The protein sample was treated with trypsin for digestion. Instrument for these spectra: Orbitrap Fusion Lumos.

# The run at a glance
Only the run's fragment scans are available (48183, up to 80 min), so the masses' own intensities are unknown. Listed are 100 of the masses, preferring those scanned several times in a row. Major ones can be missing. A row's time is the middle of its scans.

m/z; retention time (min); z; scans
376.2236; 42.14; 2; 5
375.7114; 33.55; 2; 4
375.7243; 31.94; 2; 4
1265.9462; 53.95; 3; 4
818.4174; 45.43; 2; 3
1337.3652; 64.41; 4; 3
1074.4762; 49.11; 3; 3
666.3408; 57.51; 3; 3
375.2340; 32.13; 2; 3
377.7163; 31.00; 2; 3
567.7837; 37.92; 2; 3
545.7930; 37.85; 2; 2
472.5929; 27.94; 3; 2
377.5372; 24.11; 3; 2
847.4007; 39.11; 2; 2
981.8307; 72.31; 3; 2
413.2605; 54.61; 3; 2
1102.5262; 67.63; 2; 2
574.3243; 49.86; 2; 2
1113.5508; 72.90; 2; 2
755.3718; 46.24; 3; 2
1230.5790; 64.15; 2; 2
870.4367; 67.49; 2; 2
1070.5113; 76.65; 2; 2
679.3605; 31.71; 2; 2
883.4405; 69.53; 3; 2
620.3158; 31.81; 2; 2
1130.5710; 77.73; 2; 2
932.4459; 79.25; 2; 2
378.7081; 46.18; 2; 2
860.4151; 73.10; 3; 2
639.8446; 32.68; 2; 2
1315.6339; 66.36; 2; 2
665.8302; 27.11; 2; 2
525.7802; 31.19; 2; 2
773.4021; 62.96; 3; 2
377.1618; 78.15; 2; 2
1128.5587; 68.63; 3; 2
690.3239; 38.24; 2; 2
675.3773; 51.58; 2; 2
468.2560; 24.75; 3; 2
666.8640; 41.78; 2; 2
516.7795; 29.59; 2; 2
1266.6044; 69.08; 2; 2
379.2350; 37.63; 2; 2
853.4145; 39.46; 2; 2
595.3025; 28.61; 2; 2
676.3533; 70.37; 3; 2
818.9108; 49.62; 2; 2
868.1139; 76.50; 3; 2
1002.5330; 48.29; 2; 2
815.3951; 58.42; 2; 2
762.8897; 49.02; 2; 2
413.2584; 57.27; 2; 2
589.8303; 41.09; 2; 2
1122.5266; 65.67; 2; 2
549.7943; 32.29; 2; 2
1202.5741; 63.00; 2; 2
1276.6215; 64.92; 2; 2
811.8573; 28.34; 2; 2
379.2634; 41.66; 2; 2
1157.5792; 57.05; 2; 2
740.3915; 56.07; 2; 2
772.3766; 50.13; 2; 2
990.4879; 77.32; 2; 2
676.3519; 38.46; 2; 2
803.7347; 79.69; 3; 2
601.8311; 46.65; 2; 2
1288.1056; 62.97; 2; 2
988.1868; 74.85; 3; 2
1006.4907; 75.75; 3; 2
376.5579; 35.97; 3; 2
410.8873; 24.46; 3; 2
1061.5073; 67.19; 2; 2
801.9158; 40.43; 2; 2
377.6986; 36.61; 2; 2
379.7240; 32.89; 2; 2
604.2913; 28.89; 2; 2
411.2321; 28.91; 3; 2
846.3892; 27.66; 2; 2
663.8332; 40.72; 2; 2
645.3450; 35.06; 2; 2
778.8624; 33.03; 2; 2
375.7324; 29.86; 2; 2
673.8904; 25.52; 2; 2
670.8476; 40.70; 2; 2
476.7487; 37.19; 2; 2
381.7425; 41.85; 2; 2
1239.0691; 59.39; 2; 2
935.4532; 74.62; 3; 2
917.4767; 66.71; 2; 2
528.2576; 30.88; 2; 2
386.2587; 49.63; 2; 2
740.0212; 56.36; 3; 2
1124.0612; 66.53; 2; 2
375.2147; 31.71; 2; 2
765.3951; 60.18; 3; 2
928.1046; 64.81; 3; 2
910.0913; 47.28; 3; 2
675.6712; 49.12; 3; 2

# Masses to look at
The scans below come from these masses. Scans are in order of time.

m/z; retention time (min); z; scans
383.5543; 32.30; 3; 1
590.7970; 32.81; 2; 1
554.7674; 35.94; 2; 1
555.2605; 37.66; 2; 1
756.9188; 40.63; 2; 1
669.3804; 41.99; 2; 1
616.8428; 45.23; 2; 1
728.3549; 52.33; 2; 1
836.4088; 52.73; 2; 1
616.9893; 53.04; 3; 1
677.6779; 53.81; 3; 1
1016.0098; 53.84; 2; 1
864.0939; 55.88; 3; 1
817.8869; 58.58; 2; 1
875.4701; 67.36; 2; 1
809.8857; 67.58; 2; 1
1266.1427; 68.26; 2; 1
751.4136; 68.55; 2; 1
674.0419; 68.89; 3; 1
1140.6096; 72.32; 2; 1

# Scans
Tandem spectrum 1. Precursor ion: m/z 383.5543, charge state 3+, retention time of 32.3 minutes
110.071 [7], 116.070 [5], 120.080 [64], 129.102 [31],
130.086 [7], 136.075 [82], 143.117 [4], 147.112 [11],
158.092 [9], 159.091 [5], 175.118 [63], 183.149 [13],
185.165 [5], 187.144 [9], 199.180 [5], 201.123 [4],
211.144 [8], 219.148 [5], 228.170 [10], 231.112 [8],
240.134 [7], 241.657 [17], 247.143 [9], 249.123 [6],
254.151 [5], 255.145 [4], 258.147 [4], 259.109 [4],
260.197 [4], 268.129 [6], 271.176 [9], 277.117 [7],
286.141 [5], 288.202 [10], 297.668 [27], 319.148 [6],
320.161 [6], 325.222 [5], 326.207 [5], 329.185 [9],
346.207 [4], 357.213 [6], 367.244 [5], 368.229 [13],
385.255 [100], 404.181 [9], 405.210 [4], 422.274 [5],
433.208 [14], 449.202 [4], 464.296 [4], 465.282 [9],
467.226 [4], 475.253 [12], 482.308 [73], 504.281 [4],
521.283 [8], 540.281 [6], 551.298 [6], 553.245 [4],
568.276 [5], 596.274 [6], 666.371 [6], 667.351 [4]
Rank 1: VKEFYPPLR
Reliability: firm, 98%
Fragment matches:
- 120.080: imm(F)
- 136.075: imm(Y)
- 158.092: y1-NH3
- 175.118: y1
- 211.144: b2-NH3
- 228.170: b2
- 240.134: int(KE-H2O)
- 241.657: y4²⁺
- 249.123: int(EF-CO)
- 258.147: int(KE)
- 259.109: int(EF-H2O)
- 271.176: y2-NH3
- 277.117: int(EF)
- 288.202: y2
- 357.213: b3
- 367.244: y3-H2O
- 368.229: y3-NH3
- 385.255: y3
- 405.210: int(KEF)
- 464.296: y4-H2O
- 465.282: y4-NH3
- 482.308: y4
- 504.281: b4
- 568.276: int(KEFY)

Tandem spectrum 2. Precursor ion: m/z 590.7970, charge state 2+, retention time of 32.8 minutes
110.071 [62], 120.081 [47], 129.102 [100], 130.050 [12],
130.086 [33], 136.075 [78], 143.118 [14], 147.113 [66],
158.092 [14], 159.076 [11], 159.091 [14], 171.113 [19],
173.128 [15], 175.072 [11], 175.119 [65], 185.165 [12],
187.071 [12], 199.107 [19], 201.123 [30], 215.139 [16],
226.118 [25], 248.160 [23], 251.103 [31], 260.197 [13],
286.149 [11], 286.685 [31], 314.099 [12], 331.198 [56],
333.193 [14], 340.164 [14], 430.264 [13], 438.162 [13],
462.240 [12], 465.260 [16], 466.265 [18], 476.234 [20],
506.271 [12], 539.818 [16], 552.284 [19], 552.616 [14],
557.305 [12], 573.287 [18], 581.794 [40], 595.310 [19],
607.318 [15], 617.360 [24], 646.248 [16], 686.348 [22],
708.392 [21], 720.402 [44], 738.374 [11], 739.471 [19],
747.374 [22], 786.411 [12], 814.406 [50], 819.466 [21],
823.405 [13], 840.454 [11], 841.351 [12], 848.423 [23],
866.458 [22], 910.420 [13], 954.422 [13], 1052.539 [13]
Rank 1: QGEGTLEFATK
Reliability: firm, 99%
Fragment matches:
- 120.081: imm(F)
- 129.102: y1-H2O
- 130.086: y1-NH3
- 147.113: y1
- 158.092: a2
- 248.160: y2
- 466.265: y4
- 581.794: p-H2O²⁺
- 595.310: y5
- 708.392: y6
- 866.458: y8

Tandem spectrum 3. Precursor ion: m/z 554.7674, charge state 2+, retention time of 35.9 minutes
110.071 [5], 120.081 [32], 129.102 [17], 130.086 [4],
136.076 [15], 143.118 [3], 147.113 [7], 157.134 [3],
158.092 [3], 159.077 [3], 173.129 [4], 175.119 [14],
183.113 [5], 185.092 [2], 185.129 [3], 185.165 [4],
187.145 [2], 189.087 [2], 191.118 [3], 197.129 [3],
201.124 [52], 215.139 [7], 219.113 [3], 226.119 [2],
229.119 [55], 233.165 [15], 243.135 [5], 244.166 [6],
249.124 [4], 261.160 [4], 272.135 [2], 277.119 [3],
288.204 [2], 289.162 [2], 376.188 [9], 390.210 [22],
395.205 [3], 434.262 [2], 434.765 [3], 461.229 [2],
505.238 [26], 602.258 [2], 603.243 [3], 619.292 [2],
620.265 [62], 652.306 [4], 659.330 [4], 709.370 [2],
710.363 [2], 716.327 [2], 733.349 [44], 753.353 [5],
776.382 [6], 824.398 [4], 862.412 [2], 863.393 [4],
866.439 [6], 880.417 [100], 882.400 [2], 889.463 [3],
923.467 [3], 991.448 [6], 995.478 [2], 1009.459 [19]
Rank 1: VEFLDDTNR
Reliability: firm, 99%
Fragment matches:
- 120.081: imm(F)
- 158.092: y1-NH3
- 175.119: y1
- 201.124: a2
- 229.119: b2
- 233.165: int(FL-CO)
- 249.124: int(EF-CO)
- 261.160: int(FL)
- 272.135: y2-NH3
- 277.119: int(EF)
- 289.162: y2
- 376.188: b3
- 390.210: y3
- 505.238: y4
- 602.258: y5-H2O
- 603.243: y5-NH3
- 620.265: y5
- 716.327: y6-NH3
- 733.349: y6
- 862.412: y7-H2O
- 863.393: y7-NH3
- 880.417: y7
- 991.448: y8-H2O
- 1009.459: y8

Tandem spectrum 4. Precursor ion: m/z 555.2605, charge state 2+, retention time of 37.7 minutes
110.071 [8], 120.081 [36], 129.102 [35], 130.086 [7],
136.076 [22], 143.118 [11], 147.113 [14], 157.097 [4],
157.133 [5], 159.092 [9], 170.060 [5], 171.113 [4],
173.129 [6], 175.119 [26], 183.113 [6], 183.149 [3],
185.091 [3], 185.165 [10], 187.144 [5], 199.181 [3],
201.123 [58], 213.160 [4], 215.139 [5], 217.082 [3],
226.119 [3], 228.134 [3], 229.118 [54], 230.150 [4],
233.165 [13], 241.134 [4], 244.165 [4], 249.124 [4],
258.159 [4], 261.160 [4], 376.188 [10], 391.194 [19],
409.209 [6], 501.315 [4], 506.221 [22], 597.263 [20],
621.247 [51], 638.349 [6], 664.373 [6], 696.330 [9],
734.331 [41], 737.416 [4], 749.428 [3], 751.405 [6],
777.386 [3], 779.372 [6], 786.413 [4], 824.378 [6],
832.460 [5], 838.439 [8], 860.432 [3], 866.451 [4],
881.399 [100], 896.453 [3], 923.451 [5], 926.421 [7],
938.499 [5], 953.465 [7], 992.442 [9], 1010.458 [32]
Against scan 3, the neutral mass is about 0.99 Da heavier. Recurring here: scan 3's b2, b3 and y1. Moved by the same mass: scan 3's y3 to 391.194, y4 to 506.221, y5 to 621.247, y6 to 734.331, y7 to 881.399.
Rank 1: VEFLDDTN[+0.9840]R
Reliability: firm, 98%
Fragment matches:
- 120.081: imm(F)
- 175.119: y1
- 201.123: a2
- 217.082: int(DT)
- 229.118: b2
- 233.165: int(FL-CO)
- 261.160: int(FL)
- 376.188: b3
- 391.194: y3
- 506.221: y4
- 621.247: y5
- 734.331: y6
- 881.399: y7

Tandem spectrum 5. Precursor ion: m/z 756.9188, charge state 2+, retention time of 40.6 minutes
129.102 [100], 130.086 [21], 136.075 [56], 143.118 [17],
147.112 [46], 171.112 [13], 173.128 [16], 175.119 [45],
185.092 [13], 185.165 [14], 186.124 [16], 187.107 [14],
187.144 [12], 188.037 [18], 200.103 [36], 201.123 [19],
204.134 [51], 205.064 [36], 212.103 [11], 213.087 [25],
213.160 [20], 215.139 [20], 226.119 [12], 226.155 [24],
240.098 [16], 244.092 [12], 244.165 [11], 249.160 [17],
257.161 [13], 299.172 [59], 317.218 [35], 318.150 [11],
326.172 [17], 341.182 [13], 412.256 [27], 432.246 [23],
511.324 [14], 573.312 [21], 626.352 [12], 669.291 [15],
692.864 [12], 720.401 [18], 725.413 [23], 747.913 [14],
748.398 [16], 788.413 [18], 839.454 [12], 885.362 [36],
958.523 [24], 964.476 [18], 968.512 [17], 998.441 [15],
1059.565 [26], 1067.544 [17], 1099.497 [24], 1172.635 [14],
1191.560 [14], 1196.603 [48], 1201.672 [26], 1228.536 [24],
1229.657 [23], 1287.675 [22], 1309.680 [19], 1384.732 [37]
Rank 1: KPDLTAVNELDLGK
Reliability: firm, 99%
Fragment matches:
- 129.102: y1-H2O
- 130.086: y1-NH3
- 147.112: y1
- 186.124: y2-H2O
- 187.107: y2-NH3
- 204.134: y2
- 226.155: b2
- 317.218: y3
- 326.172: int(PDL)
- 341.182: b3
- 432.246: y4
- 626.352: b6
- 692.864: y13²⁺
- 725.413: b7
- 747.913: p-H2O²⁺
- 748.398: p-NH3²⁺
- 788.413: y7
- 839.454: b8
- 958.523: y9
- 968.512: b9
- 1059.565: y10
- 1172.635: y11
- 1196.603: b11
- 1287.675: y12
- 1309.680: b12
- 1384.732: y13

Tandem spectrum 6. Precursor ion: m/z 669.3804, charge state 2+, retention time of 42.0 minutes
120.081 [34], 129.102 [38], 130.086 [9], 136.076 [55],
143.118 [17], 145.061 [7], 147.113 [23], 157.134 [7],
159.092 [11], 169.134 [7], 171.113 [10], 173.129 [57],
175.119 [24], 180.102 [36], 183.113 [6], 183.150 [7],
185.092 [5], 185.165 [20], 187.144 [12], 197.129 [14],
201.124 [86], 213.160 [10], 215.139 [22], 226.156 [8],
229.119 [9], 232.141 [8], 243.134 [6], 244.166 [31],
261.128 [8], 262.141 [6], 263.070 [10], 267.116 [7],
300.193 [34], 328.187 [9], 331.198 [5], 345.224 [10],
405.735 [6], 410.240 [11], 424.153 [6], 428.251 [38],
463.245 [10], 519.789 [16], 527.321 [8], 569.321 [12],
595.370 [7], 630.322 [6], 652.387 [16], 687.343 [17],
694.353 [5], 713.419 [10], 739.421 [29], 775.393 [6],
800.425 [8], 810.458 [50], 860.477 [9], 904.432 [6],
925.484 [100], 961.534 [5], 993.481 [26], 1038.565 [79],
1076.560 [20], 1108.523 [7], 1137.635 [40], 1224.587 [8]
Rank 1: SIVIDASGHLLGR
Reliability: firm, 99%
Fragment matches:
- 143.118: int(LG-CO)
- 145.061: int(SG)
- 171.113: int(LG)
- 173.129: a2
- 175.119: y1
- 183.113: b2-H2O
- 185.165: int(IV-CO)
- 201.124: b2
- 213.160: int(IV)
- 229.119: int(ID)
- 232.141: y2
- 300.193: b3
- 328.187: int(VID)
- 345.224: y3
- 405.735: y8²⁺
- 463.245: y9²⁺
- 519.789: y10²⁺
- 569.321: y11²⁺
- 595.370: y5
- 652.387: y6
- 739.421: y7
- 810.458: y8
- 925.484: y9
- 1038.565: y10
- 1137.635: y11

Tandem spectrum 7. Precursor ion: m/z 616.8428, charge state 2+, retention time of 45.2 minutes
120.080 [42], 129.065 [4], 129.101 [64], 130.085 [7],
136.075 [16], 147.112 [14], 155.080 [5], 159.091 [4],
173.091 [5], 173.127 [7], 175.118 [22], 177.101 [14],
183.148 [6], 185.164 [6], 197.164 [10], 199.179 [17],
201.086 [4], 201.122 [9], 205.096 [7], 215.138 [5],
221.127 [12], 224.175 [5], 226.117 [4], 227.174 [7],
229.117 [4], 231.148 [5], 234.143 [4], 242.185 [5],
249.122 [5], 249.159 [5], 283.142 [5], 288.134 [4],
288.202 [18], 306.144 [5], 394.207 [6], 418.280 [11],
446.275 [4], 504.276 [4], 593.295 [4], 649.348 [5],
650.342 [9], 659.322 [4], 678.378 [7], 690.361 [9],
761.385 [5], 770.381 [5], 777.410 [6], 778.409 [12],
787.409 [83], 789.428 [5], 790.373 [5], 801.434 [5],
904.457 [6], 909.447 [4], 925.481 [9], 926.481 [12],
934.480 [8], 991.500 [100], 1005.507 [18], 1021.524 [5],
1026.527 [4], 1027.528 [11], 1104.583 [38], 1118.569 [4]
Rank 1: KIGFPWSEIR
Reliability: firm, 99%
Fragment matches:
- 120.080: imm(F)
- 159.091: imm(W)
- 175.118: y1
- 177.101: int(GF-CO)
- 205.096: int(GF)
- 224.175: b2-H2O
- 242.185: b2
- 288.202: y2
- 394.207: y6²⁺
- 418.280: a4
- 446.275: b4
- 504.276: y4
- 690.361: y5
- 770.381: y6-NH3
- 787.409: y6
- 934.480: y7
- 991.500: y8
- 1104.583: y9

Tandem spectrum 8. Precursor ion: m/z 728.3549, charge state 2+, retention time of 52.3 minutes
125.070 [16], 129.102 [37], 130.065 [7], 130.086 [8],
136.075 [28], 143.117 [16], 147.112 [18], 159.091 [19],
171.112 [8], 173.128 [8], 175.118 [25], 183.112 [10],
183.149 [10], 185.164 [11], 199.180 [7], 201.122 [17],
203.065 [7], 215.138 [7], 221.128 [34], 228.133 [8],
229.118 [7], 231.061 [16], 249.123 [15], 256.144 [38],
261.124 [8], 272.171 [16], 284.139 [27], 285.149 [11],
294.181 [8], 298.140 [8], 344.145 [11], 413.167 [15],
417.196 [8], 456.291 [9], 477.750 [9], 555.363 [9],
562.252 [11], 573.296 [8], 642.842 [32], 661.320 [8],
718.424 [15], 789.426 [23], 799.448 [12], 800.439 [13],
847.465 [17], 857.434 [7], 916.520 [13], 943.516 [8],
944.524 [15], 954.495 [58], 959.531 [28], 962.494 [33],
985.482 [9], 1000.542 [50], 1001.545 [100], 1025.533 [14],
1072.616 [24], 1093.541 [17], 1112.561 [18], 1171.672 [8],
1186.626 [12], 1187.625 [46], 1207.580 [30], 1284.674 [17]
Rank 1: DDLSAPSETFVFK
Reliability: firm, 99%
Fragment matches:
- 129.102: y1-H2O
- 130.086: y1-NH3
- 147.112: y1
- 203.065: a2
- 231.061: b2
- 294.181: y2
- 344.145: b3
- 413.167: b4-H2O
- 477.750: y8²⁺
- 857.434: y7
- 954.495: y8
- 1025.533: y9
- 1112.561: y10

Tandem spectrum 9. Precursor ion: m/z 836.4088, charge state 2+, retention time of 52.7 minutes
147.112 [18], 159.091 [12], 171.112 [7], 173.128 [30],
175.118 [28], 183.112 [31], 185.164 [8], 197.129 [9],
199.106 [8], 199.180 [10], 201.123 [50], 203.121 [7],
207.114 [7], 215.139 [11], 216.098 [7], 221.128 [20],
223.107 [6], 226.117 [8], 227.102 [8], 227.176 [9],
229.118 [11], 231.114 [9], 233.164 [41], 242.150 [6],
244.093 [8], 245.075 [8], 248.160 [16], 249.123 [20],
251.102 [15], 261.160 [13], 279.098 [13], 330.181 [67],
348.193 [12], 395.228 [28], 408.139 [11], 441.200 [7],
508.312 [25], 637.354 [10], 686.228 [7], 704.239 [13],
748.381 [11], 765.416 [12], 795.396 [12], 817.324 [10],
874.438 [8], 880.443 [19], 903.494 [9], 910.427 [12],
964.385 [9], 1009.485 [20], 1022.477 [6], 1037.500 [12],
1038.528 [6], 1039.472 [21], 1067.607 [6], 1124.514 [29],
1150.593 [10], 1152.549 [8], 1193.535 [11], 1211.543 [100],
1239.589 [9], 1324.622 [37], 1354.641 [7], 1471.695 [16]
Rank 1: VTFLSDEDQELFTK
Reliability: firm, 99%
Fragment matches:
- 147.112: y1
- 173.128: a2
- 183.112: b2-H2O
- 201.123: b2
- 216.098: int(DQ-CO)
- 221.128: int(TF-CO)
- 231.114: int(TF-H2O)
- 233.164: int(FL-CO)
- 244.093: int(DQ)
- 245.075: int(DE)
- 248.160: y2
- 249.123: int(TF)
- 261.160: int(FL)
- 330.181: b3-H2O
- 348.193: b3
- 395.228: y3
- 508.312: y4
- 637.354: y5
- 748.381: y6-NH3
- 765.416: y6
- 880.443: y7
- 1009.485: y8
- 1124.514: y9
- 1193.535: y10-H2O
- 1211.543: y10
- 1324.622: y11
- 1471.695: y12

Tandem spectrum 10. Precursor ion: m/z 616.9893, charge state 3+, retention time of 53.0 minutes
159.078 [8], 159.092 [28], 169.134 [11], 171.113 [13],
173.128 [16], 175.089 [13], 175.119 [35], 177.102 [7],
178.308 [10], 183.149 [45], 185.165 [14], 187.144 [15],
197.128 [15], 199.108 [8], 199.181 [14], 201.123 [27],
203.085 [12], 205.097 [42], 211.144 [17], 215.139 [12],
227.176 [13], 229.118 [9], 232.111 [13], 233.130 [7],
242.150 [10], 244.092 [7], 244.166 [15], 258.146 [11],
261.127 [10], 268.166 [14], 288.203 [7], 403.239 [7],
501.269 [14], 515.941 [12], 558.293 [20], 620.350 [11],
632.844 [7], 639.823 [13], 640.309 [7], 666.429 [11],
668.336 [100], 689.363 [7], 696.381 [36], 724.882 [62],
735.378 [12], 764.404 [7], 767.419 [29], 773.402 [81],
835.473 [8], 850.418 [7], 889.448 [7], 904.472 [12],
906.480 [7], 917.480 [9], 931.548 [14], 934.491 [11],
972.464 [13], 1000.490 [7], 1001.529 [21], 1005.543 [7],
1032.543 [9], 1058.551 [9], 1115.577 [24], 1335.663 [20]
Rank 1: FGVPLGYGGPHAGFFAVR
Reliability: firm, 99%
Fragment matches:
- 169.134: int(VP-CO)
- 171.113: int(LG)
- 175.119: y1
- 177.102: a2
- 183.149: int(PL-CO)
- 197.128: int(VP)
- 205.097: b2
- 211.144: int(PL)
- 268.166: int(PLG)
- 501.269: y9²⁺
- 558.293: y11²⁺
- 639.823: y12²⁺
- 668.336: y13²⁺
- 696.381: y6
- 724.882: y14²⁺
- 767.419: y7
- 773.402: y15²⁺
- 904.472: y8
- 1001.529: y9
- 1058.551: y10
- 1115.577: y11
- 1335.663: y13

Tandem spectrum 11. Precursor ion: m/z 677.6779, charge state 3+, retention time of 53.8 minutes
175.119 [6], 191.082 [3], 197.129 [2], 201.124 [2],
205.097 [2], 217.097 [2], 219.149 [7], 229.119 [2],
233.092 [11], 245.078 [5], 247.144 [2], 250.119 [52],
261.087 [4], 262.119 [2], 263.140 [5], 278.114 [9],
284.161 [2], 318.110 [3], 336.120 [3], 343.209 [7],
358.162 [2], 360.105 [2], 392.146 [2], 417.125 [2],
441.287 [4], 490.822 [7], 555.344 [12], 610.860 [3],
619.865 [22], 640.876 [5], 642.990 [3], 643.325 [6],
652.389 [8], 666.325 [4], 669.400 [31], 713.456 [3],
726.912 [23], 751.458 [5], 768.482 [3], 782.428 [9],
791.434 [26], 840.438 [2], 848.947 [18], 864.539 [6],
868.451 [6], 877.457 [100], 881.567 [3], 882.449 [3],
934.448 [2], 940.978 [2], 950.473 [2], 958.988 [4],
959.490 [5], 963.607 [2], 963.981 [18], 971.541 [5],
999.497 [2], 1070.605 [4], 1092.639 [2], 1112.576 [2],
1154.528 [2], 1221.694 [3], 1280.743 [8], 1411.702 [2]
Rank 1: no confident match

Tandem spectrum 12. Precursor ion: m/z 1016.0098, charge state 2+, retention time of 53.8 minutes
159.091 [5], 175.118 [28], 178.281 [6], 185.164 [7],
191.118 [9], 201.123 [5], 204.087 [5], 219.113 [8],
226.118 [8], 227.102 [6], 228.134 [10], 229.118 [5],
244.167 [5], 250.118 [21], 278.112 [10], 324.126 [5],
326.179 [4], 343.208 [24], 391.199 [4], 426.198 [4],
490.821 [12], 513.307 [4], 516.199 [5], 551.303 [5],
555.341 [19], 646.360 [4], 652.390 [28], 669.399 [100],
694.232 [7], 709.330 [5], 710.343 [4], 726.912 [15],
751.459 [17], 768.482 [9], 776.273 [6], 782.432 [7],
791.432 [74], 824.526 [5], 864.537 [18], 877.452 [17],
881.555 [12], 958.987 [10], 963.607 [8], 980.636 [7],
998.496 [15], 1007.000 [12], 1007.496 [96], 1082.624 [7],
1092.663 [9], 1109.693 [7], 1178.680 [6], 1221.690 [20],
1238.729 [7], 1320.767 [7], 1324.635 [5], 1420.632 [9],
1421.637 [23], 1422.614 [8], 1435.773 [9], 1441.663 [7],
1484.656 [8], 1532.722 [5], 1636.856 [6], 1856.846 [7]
Rank 1: unassigned

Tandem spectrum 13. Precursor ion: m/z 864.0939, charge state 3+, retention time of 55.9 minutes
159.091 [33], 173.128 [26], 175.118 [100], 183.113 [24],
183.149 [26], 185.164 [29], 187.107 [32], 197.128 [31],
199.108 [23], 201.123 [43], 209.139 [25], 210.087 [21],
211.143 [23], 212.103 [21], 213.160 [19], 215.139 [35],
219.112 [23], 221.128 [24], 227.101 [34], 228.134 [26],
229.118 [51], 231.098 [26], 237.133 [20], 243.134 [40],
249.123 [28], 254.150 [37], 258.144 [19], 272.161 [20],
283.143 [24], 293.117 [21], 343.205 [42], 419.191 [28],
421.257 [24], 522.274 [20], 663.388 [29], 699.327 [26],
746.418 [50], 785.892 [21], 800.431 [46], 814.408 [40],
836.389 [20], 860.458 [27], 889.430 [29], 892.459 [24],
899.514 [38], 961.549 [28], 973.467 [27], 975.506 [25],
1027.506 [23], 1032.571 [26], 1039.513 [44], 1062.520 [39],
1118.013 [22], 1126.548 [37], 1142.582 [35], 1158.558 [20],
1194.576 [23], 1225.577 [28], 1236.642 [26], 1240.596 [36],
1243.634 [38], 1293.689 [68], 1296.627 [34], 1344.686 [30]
Rank 1: TGIM[+15.9949]LLNM[+15.9949]GGPETTNEVHDFLLR
Reliability: firm, 99%
Fragment matches:
- 175.118: y1
- 212.103: int(GGP)
- 254.150: b3-H2O
- 272.161: b3
- 419.191: b4
- 663.388: y5
- 785.892: y13²⁺
- 800.431: y6
- 814.408: y14²⁺
- 889.430: b8-NH3
- 899.514: y7
- 973.467: y17²⁺
- 1142.582: y9
- 1243.634: y10
- 1344.686: y11

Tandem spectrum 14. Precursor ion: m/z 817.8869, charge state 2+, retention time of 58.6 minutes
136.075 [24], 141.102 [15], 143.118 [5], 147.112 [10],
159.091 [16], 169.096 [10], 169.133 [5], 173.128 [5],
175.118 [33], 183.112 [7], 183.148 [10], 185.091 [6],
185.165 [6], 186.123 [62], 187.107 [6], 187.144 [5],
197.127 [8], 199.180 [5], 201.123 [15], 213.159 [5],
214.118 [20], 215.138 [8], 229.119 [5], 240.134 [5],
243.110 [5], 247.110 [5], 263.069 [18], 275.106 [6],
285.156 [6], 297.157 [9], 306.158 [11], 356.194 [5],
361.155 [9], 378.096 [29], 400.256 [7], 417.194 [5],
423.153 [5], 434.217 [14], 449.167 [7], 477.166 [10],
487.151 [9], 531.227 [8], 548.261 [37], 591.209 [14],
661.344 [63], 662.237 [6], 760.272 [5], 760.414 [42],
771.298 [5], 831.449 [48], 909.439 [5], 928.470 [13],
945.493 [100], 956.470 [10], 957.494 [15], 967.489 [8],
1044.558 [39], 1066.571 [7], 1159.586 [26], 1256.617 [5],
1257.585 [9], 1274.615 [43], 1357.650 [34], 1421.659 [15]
Rank 1: NVM[+15.9949]DDVNAVLNQMR
Reliability: firm, 99%
Fragment matches:
- 175.118: y1
- 185.165: int(VL-CO)
- 186.123: a2
- 213.159: int(VL)
- 214.118: b2
- 243.110: int(NQ)
- 247.110: int(VM[+15.9949])
- 263.069: int(M[+15.9949]D)
- 285.156: int(VNA)
- 297.157: b3-CH4SO
- 306.158: y2
- 356.194: int(LNQ)
- 361.155: b3
- 378.096: int(M[+15.9949]DD)
- 417.194: y3-NH3
- 434.217: y3
- 477.166: int(VM[+15.9949]DD)
- 531.227: y4-NH3
- 548.261: y4
- 591.209: b5
- 661.344: y5
- 760.414: y6
- 831.449: y7
- 928.470: y8-NH3
- 945.493: y8
- 1044.558: y9
- 1159.586: y10
- 1256.617: y11-H2O
- 1257.585: y11-NH3
- 1274.615: y11
- 1357.650: y12-CH4SO
- 1421.659: y12

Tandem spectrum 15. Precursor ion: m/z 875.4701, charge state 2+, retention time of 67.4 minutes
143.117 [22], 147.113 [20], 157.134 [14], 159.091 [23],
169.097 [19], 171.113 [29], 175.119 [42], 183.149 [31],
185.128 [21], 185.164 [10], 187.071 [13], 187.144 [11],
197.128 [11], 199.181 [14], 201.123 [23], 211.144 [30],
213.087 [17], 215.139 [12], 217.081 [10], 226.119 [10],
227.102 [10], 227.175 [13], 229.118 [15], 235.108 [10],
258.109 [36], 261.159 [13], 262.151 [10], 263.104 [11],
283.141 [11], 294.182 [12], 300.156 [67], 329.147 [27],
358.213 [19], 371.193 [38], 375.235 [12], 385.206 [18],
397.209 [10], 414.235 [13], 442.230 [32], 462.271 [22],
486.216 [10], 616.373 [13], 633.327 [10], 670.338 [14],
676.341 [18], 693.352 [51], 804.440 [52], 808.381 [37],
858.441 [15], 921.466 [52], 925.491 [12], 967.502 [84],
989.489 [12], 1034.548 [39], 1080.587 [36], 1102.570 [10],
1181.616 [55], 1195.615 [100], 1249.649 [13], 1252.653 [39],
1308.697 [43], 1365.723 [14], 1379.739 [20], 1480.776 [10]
Rank 1: AIVDVAFIIDSSGSISR
Reliability: firm, 98%
Fragment matches:
- 157.134: a2
- 175.119: y1
- 185.128: b2
- 262.151: y2
- 358.213: y3-NH3
- 375.235: y3
- 385.206: int(VDVA)
- 462.271: y4
- 693.352: y7
- 808.381: y8
- 921.466: y9
- 1034.548: y10
- 1181.616: y11
- 1252.653: y12

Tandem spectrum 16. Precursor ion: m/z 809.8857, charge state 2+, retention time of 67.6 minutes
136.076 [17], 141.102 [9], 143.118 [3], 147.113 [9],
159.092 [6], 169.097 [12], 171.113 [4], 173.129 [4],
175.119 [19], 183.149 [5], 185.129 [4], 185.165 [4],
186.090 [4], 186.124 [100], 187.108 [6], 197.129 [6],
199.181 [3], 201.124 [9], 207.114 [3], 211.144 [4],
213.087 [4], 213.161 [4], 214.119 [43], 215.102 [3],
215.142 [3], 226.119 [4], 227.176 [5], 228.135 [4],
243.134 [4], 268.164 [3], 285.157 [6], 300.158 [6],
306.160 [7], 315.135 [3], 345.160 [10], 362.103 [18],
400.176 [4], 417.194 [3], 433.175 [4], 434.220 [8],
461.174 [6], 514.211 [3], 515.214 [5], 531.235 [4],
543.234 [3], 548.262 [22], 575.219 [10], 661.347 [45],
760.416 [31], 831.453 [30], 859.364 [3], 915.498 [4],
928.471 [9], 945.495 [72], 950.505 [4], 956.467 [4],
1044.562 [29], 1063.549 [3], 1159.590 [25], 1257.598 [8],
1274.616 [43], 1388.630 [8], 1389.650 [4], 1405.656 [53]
Compared with scan 14, the neutral mass is about 16.00 Da lighter. The peaks in common include scan 14's y4, y5, y6, y7, y8, y9, y10 and y11. Shifted by that mass: scan 14's b3 to 345.160, b5 to 575.219, y12 to 1405.656.
Rank 1: NVMDDVNAVLNQMR
Reliability: firm, 99%
Fragment matches:
- 143.118: int(AV-CO)
- 171.113: int(AV)
- 175.119: y1
- 185.165: int(VL-CO)
- 186.124: a2
- 187.108: int(DV-CO)
- 213.161: int(VL)
- 214.119: b2
- 215.102: int(DV)
- 228.135: int(LN)
- 285.157: int(VNA)
- 306.160: y2
- 345.160: b3
- 362.103: int(MDD)
- 417.194: y3-NH3
- 434.220: y3
- 461.174: int(VMDD)
- 531.235: y4-NH3
- 548.262: y4
- 575.219: b5
- 661.347: y5
- 760.416: y6
- 831.453: y7
- 859.364: b8
- 928.471: y8-NH3
- 945.495: y8
- 1044.562: y9
- 1159.590: y10
- 1257.598: y11-NH3
- 1274.616: y11
- 1388.630: y12-NH3
- 1405.656: y12

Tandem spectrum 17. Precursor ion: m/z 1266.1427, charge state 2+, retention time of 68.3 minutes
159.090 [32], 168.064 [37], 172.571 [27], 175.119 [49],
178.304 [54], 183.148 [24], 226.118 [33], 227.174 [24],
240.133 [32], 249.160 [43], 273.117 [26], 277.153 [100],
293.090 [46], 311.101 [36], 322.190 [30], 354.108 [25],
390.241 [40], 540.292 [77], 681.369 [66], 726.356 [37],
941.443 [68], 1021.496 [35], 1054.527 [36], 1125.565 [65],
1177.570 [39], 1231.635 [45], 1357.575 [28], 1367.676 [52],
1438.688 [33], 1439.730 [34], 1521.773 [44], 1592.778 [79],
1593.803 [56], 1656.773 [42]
Rank 1: LYLLSGQVAM[+15.9949]ANQALSQADAFFR selected as M+1
Reliability: firm, 98%
Fragment matches:
- 175.119: y1
- 227.174: int(LL)
- 249.160: a2
- 273.117: int(SGQ)
- 277.153: b2
- 322.190: y2
- 390.241: b3
- 540.292: y4
- 726.356: y6
- 941.443: y8
- 1054.527: y9
- 1125.565: y10
- 1367.676: y12
- 1438.688: y13
- 1592.778: y15-CH4SO
- 1656.773: y15

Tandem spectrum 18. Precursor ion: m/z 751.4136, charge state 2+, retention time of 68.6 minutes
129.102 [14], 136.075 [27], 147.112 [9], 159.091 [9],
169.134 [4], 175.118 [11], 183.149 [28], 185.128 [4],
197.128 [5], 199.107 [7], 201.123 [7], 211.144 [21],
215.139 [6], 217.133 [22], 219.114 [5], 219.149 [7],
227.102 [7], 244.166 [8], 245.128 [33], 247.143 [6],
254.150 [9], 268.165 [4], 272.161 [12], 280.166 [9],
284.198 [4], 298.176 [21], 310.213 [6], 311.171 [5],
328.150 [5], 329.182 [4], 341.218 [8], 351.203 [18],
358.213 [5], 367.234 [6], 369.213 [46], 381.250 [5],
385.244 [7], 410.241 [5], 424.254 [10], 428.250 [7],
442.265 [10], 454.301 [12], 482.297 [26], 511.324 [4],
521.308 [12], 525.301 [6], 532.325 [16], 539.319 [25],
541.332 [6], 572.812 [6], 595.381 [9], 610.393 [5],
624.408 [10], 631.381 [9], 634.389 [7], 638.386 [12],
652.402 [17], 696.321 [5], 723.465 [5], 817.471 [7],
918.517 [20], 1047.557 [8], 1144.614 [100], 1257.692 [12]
Rank 1: FPIPETWVPLFR
Reliability: firm, 98%
Fragment matches:
- 159.091: imm(W)
- 175.118: y1
- 217.133: a2
- 245.128: b2
- 310.213: int(VPL)
- 328.150: int(PET)
- 358.213: b3
- 532.325: y4
- 572.812: y9²⁺
- 631.381: y5
- 817.471: y6
- 918.517: y7
- 1047.557: y8
- 1144.614: y9
- 1257.692: y10

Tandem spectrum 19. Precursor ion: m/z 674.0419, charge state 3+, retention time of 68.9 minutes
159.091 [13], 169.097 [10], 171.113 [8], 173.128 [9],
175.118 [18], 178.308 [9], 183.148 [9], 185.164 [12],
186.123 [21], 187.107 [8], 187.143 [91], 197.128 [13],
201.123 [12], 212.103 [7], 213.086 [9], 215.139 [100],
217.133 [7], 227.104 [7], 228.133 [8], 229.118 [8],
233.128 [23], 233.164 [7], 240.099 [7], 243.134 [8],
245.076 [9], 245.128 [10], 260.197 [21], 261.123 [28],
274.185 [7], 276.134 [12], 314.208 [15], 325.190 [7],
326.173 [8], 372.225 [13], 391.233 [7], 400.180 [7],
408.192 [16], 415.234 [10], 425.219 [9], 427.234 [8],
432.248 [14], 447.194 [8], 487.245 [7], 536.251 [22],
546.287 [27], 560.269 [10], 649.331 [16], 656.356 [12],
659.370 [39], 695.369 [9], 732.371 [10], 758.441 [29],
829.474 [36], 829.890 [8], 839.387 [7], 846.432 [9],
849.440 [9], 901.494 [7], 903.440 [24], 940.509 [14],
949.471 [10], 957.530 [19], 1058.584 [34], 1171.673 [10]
Rank 1: TLVPYFQLTQAVLNGDLK
Reliability: firm, 99%
Fragment matches:
- 171.113: int(AV)
- 187.143: a2
- 197.128: b2-H2O
- 201.123: int(DL-CO)
- 215.139: b2
- 228.133: int(LN)
- 229.118: int(DL)
- 233.128: int(PY-CO)
- 260.197: y2
- 261.123: int(PY)
- 276.134: int(FQ)
- 314.208: b3
- 400.180: int(LNGD)
- 408.192: int(PYF)
- 432.248: y4
- 536.251: int(PYFQ)
- 546.287: y5
- 649.331: int(PYFQL)
- 659.370: y6
- 758.441: y7
- 829.474: y8
- 849.440: b7
- 940.509: y9-NH3
- 957.530: y9
- 1058.584: y10
- 1171.673: y11

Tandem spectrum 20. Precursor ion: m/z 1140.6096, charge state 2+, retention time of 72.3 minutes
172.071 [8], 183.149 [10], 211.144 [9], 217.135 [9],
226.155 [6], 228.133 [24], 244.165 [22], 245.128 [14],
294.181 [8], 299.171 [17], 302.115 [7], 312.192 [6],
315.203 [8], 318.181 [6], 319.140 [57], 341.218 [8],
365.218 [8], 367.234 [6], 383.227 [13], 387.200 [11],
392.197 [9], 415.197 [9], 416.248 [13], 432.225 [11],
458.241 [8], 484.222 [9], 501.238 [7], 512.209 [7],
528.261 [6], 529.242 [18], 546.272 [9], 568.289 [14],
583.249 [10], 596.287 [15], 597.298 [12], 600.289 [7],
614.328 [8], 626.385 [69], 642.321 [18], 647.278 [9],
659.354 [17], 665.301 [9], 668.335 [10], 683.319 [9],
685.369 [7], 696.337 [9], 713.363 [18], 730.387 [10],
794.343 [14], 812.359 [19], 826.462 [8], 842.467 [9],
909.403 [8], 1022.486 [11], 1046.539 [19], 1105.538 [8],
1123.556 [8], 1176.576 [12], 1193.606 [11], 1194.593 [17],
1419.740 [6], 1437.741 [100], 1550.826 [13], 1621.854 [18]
Rank 1: NGFINLALPFFGFSEPITAPK
Reliability: firm, 99%
Fragment matches:
- 172.071: b2
- 183.149: int(LP-CO)
- 211.144: int(LP)
- 217.135: int(PF-CO)
- 226.155: y2-H2O
- 228.133: int(IN)
- 244.165: y2
- 245.128: int(PF)
- 294.181: int(PIT-H2O)
- 299.171: int(NLA)
- 302.115: b3-NH3
- 312.192: int(PIT)
- 315.203: y3
- 318.181: int(GFI)
- 319.140: b3
- 341.218: int(INL)
- 383.227: int(PITA)
- 392.197: int(PFF)
- 415.197: b4-NH3
- 416.248: y4
- 432.225: b4
- 528.261: b5-H2O
- 529.242: b5-NH3
- 546.272: b5
- 596.287: int(PFFGF)
- 626.385: y6
- 642.321: b6-NH3
- 659.354: b6
- 683.319: int(PFFGFS)
- 713.363: b7-NH3
- 730.387: b7
- 842.467: y8
- 1046.539: y10
- 1176.576: y11-NH3
- 1193.606: y11
- 1419.740: y13-H2O
- 1437.741: y13
- 1550.826: y14
- 1621.854: y15

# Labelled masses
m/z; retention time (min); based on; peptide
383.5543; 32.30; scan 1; VKEFYPPLR
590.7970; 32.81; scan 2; QGEGTLEFATK
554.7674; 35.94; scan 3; VEFLDDTNR
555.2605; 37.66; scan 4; VEFLDDTN[+0.9840]R
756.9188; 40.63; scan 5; KPDLTAVNELDLGK
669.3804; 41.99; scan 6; SIVIDASGHLLGR
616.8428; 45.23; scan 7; KIGFPWSEIR
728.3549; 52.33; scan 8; DDLSAPSETFVFK
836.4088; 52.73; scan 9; VTFLSDEDQELFTK
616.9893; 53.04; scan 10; FGVPLGYGGPHAGFFAVR
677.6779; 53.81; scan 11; no label
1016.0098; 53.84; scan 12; no label
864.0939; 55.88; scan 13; TGIM[+15.9949]LLNM[+15.9949]GGPETTNEVHDFLLR
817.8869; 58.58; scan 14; NVM[+15.9949]DDVNAVLNQMR
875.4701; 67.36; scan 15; AIVDVAFIIDSSGSISR
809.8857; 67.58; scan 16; NVMDDVNAVLNQMR
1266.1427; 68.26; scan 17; LYLLSGQVAM[+15.9949]ANQALSQADAFFR selected as M+1
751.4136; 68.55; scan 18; FPIPETWVPLFR
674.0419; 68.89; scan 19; TLVPYFQLTQAVLNGDLK
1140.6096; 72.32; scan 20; NGFINLALPFFGFSEPITAPK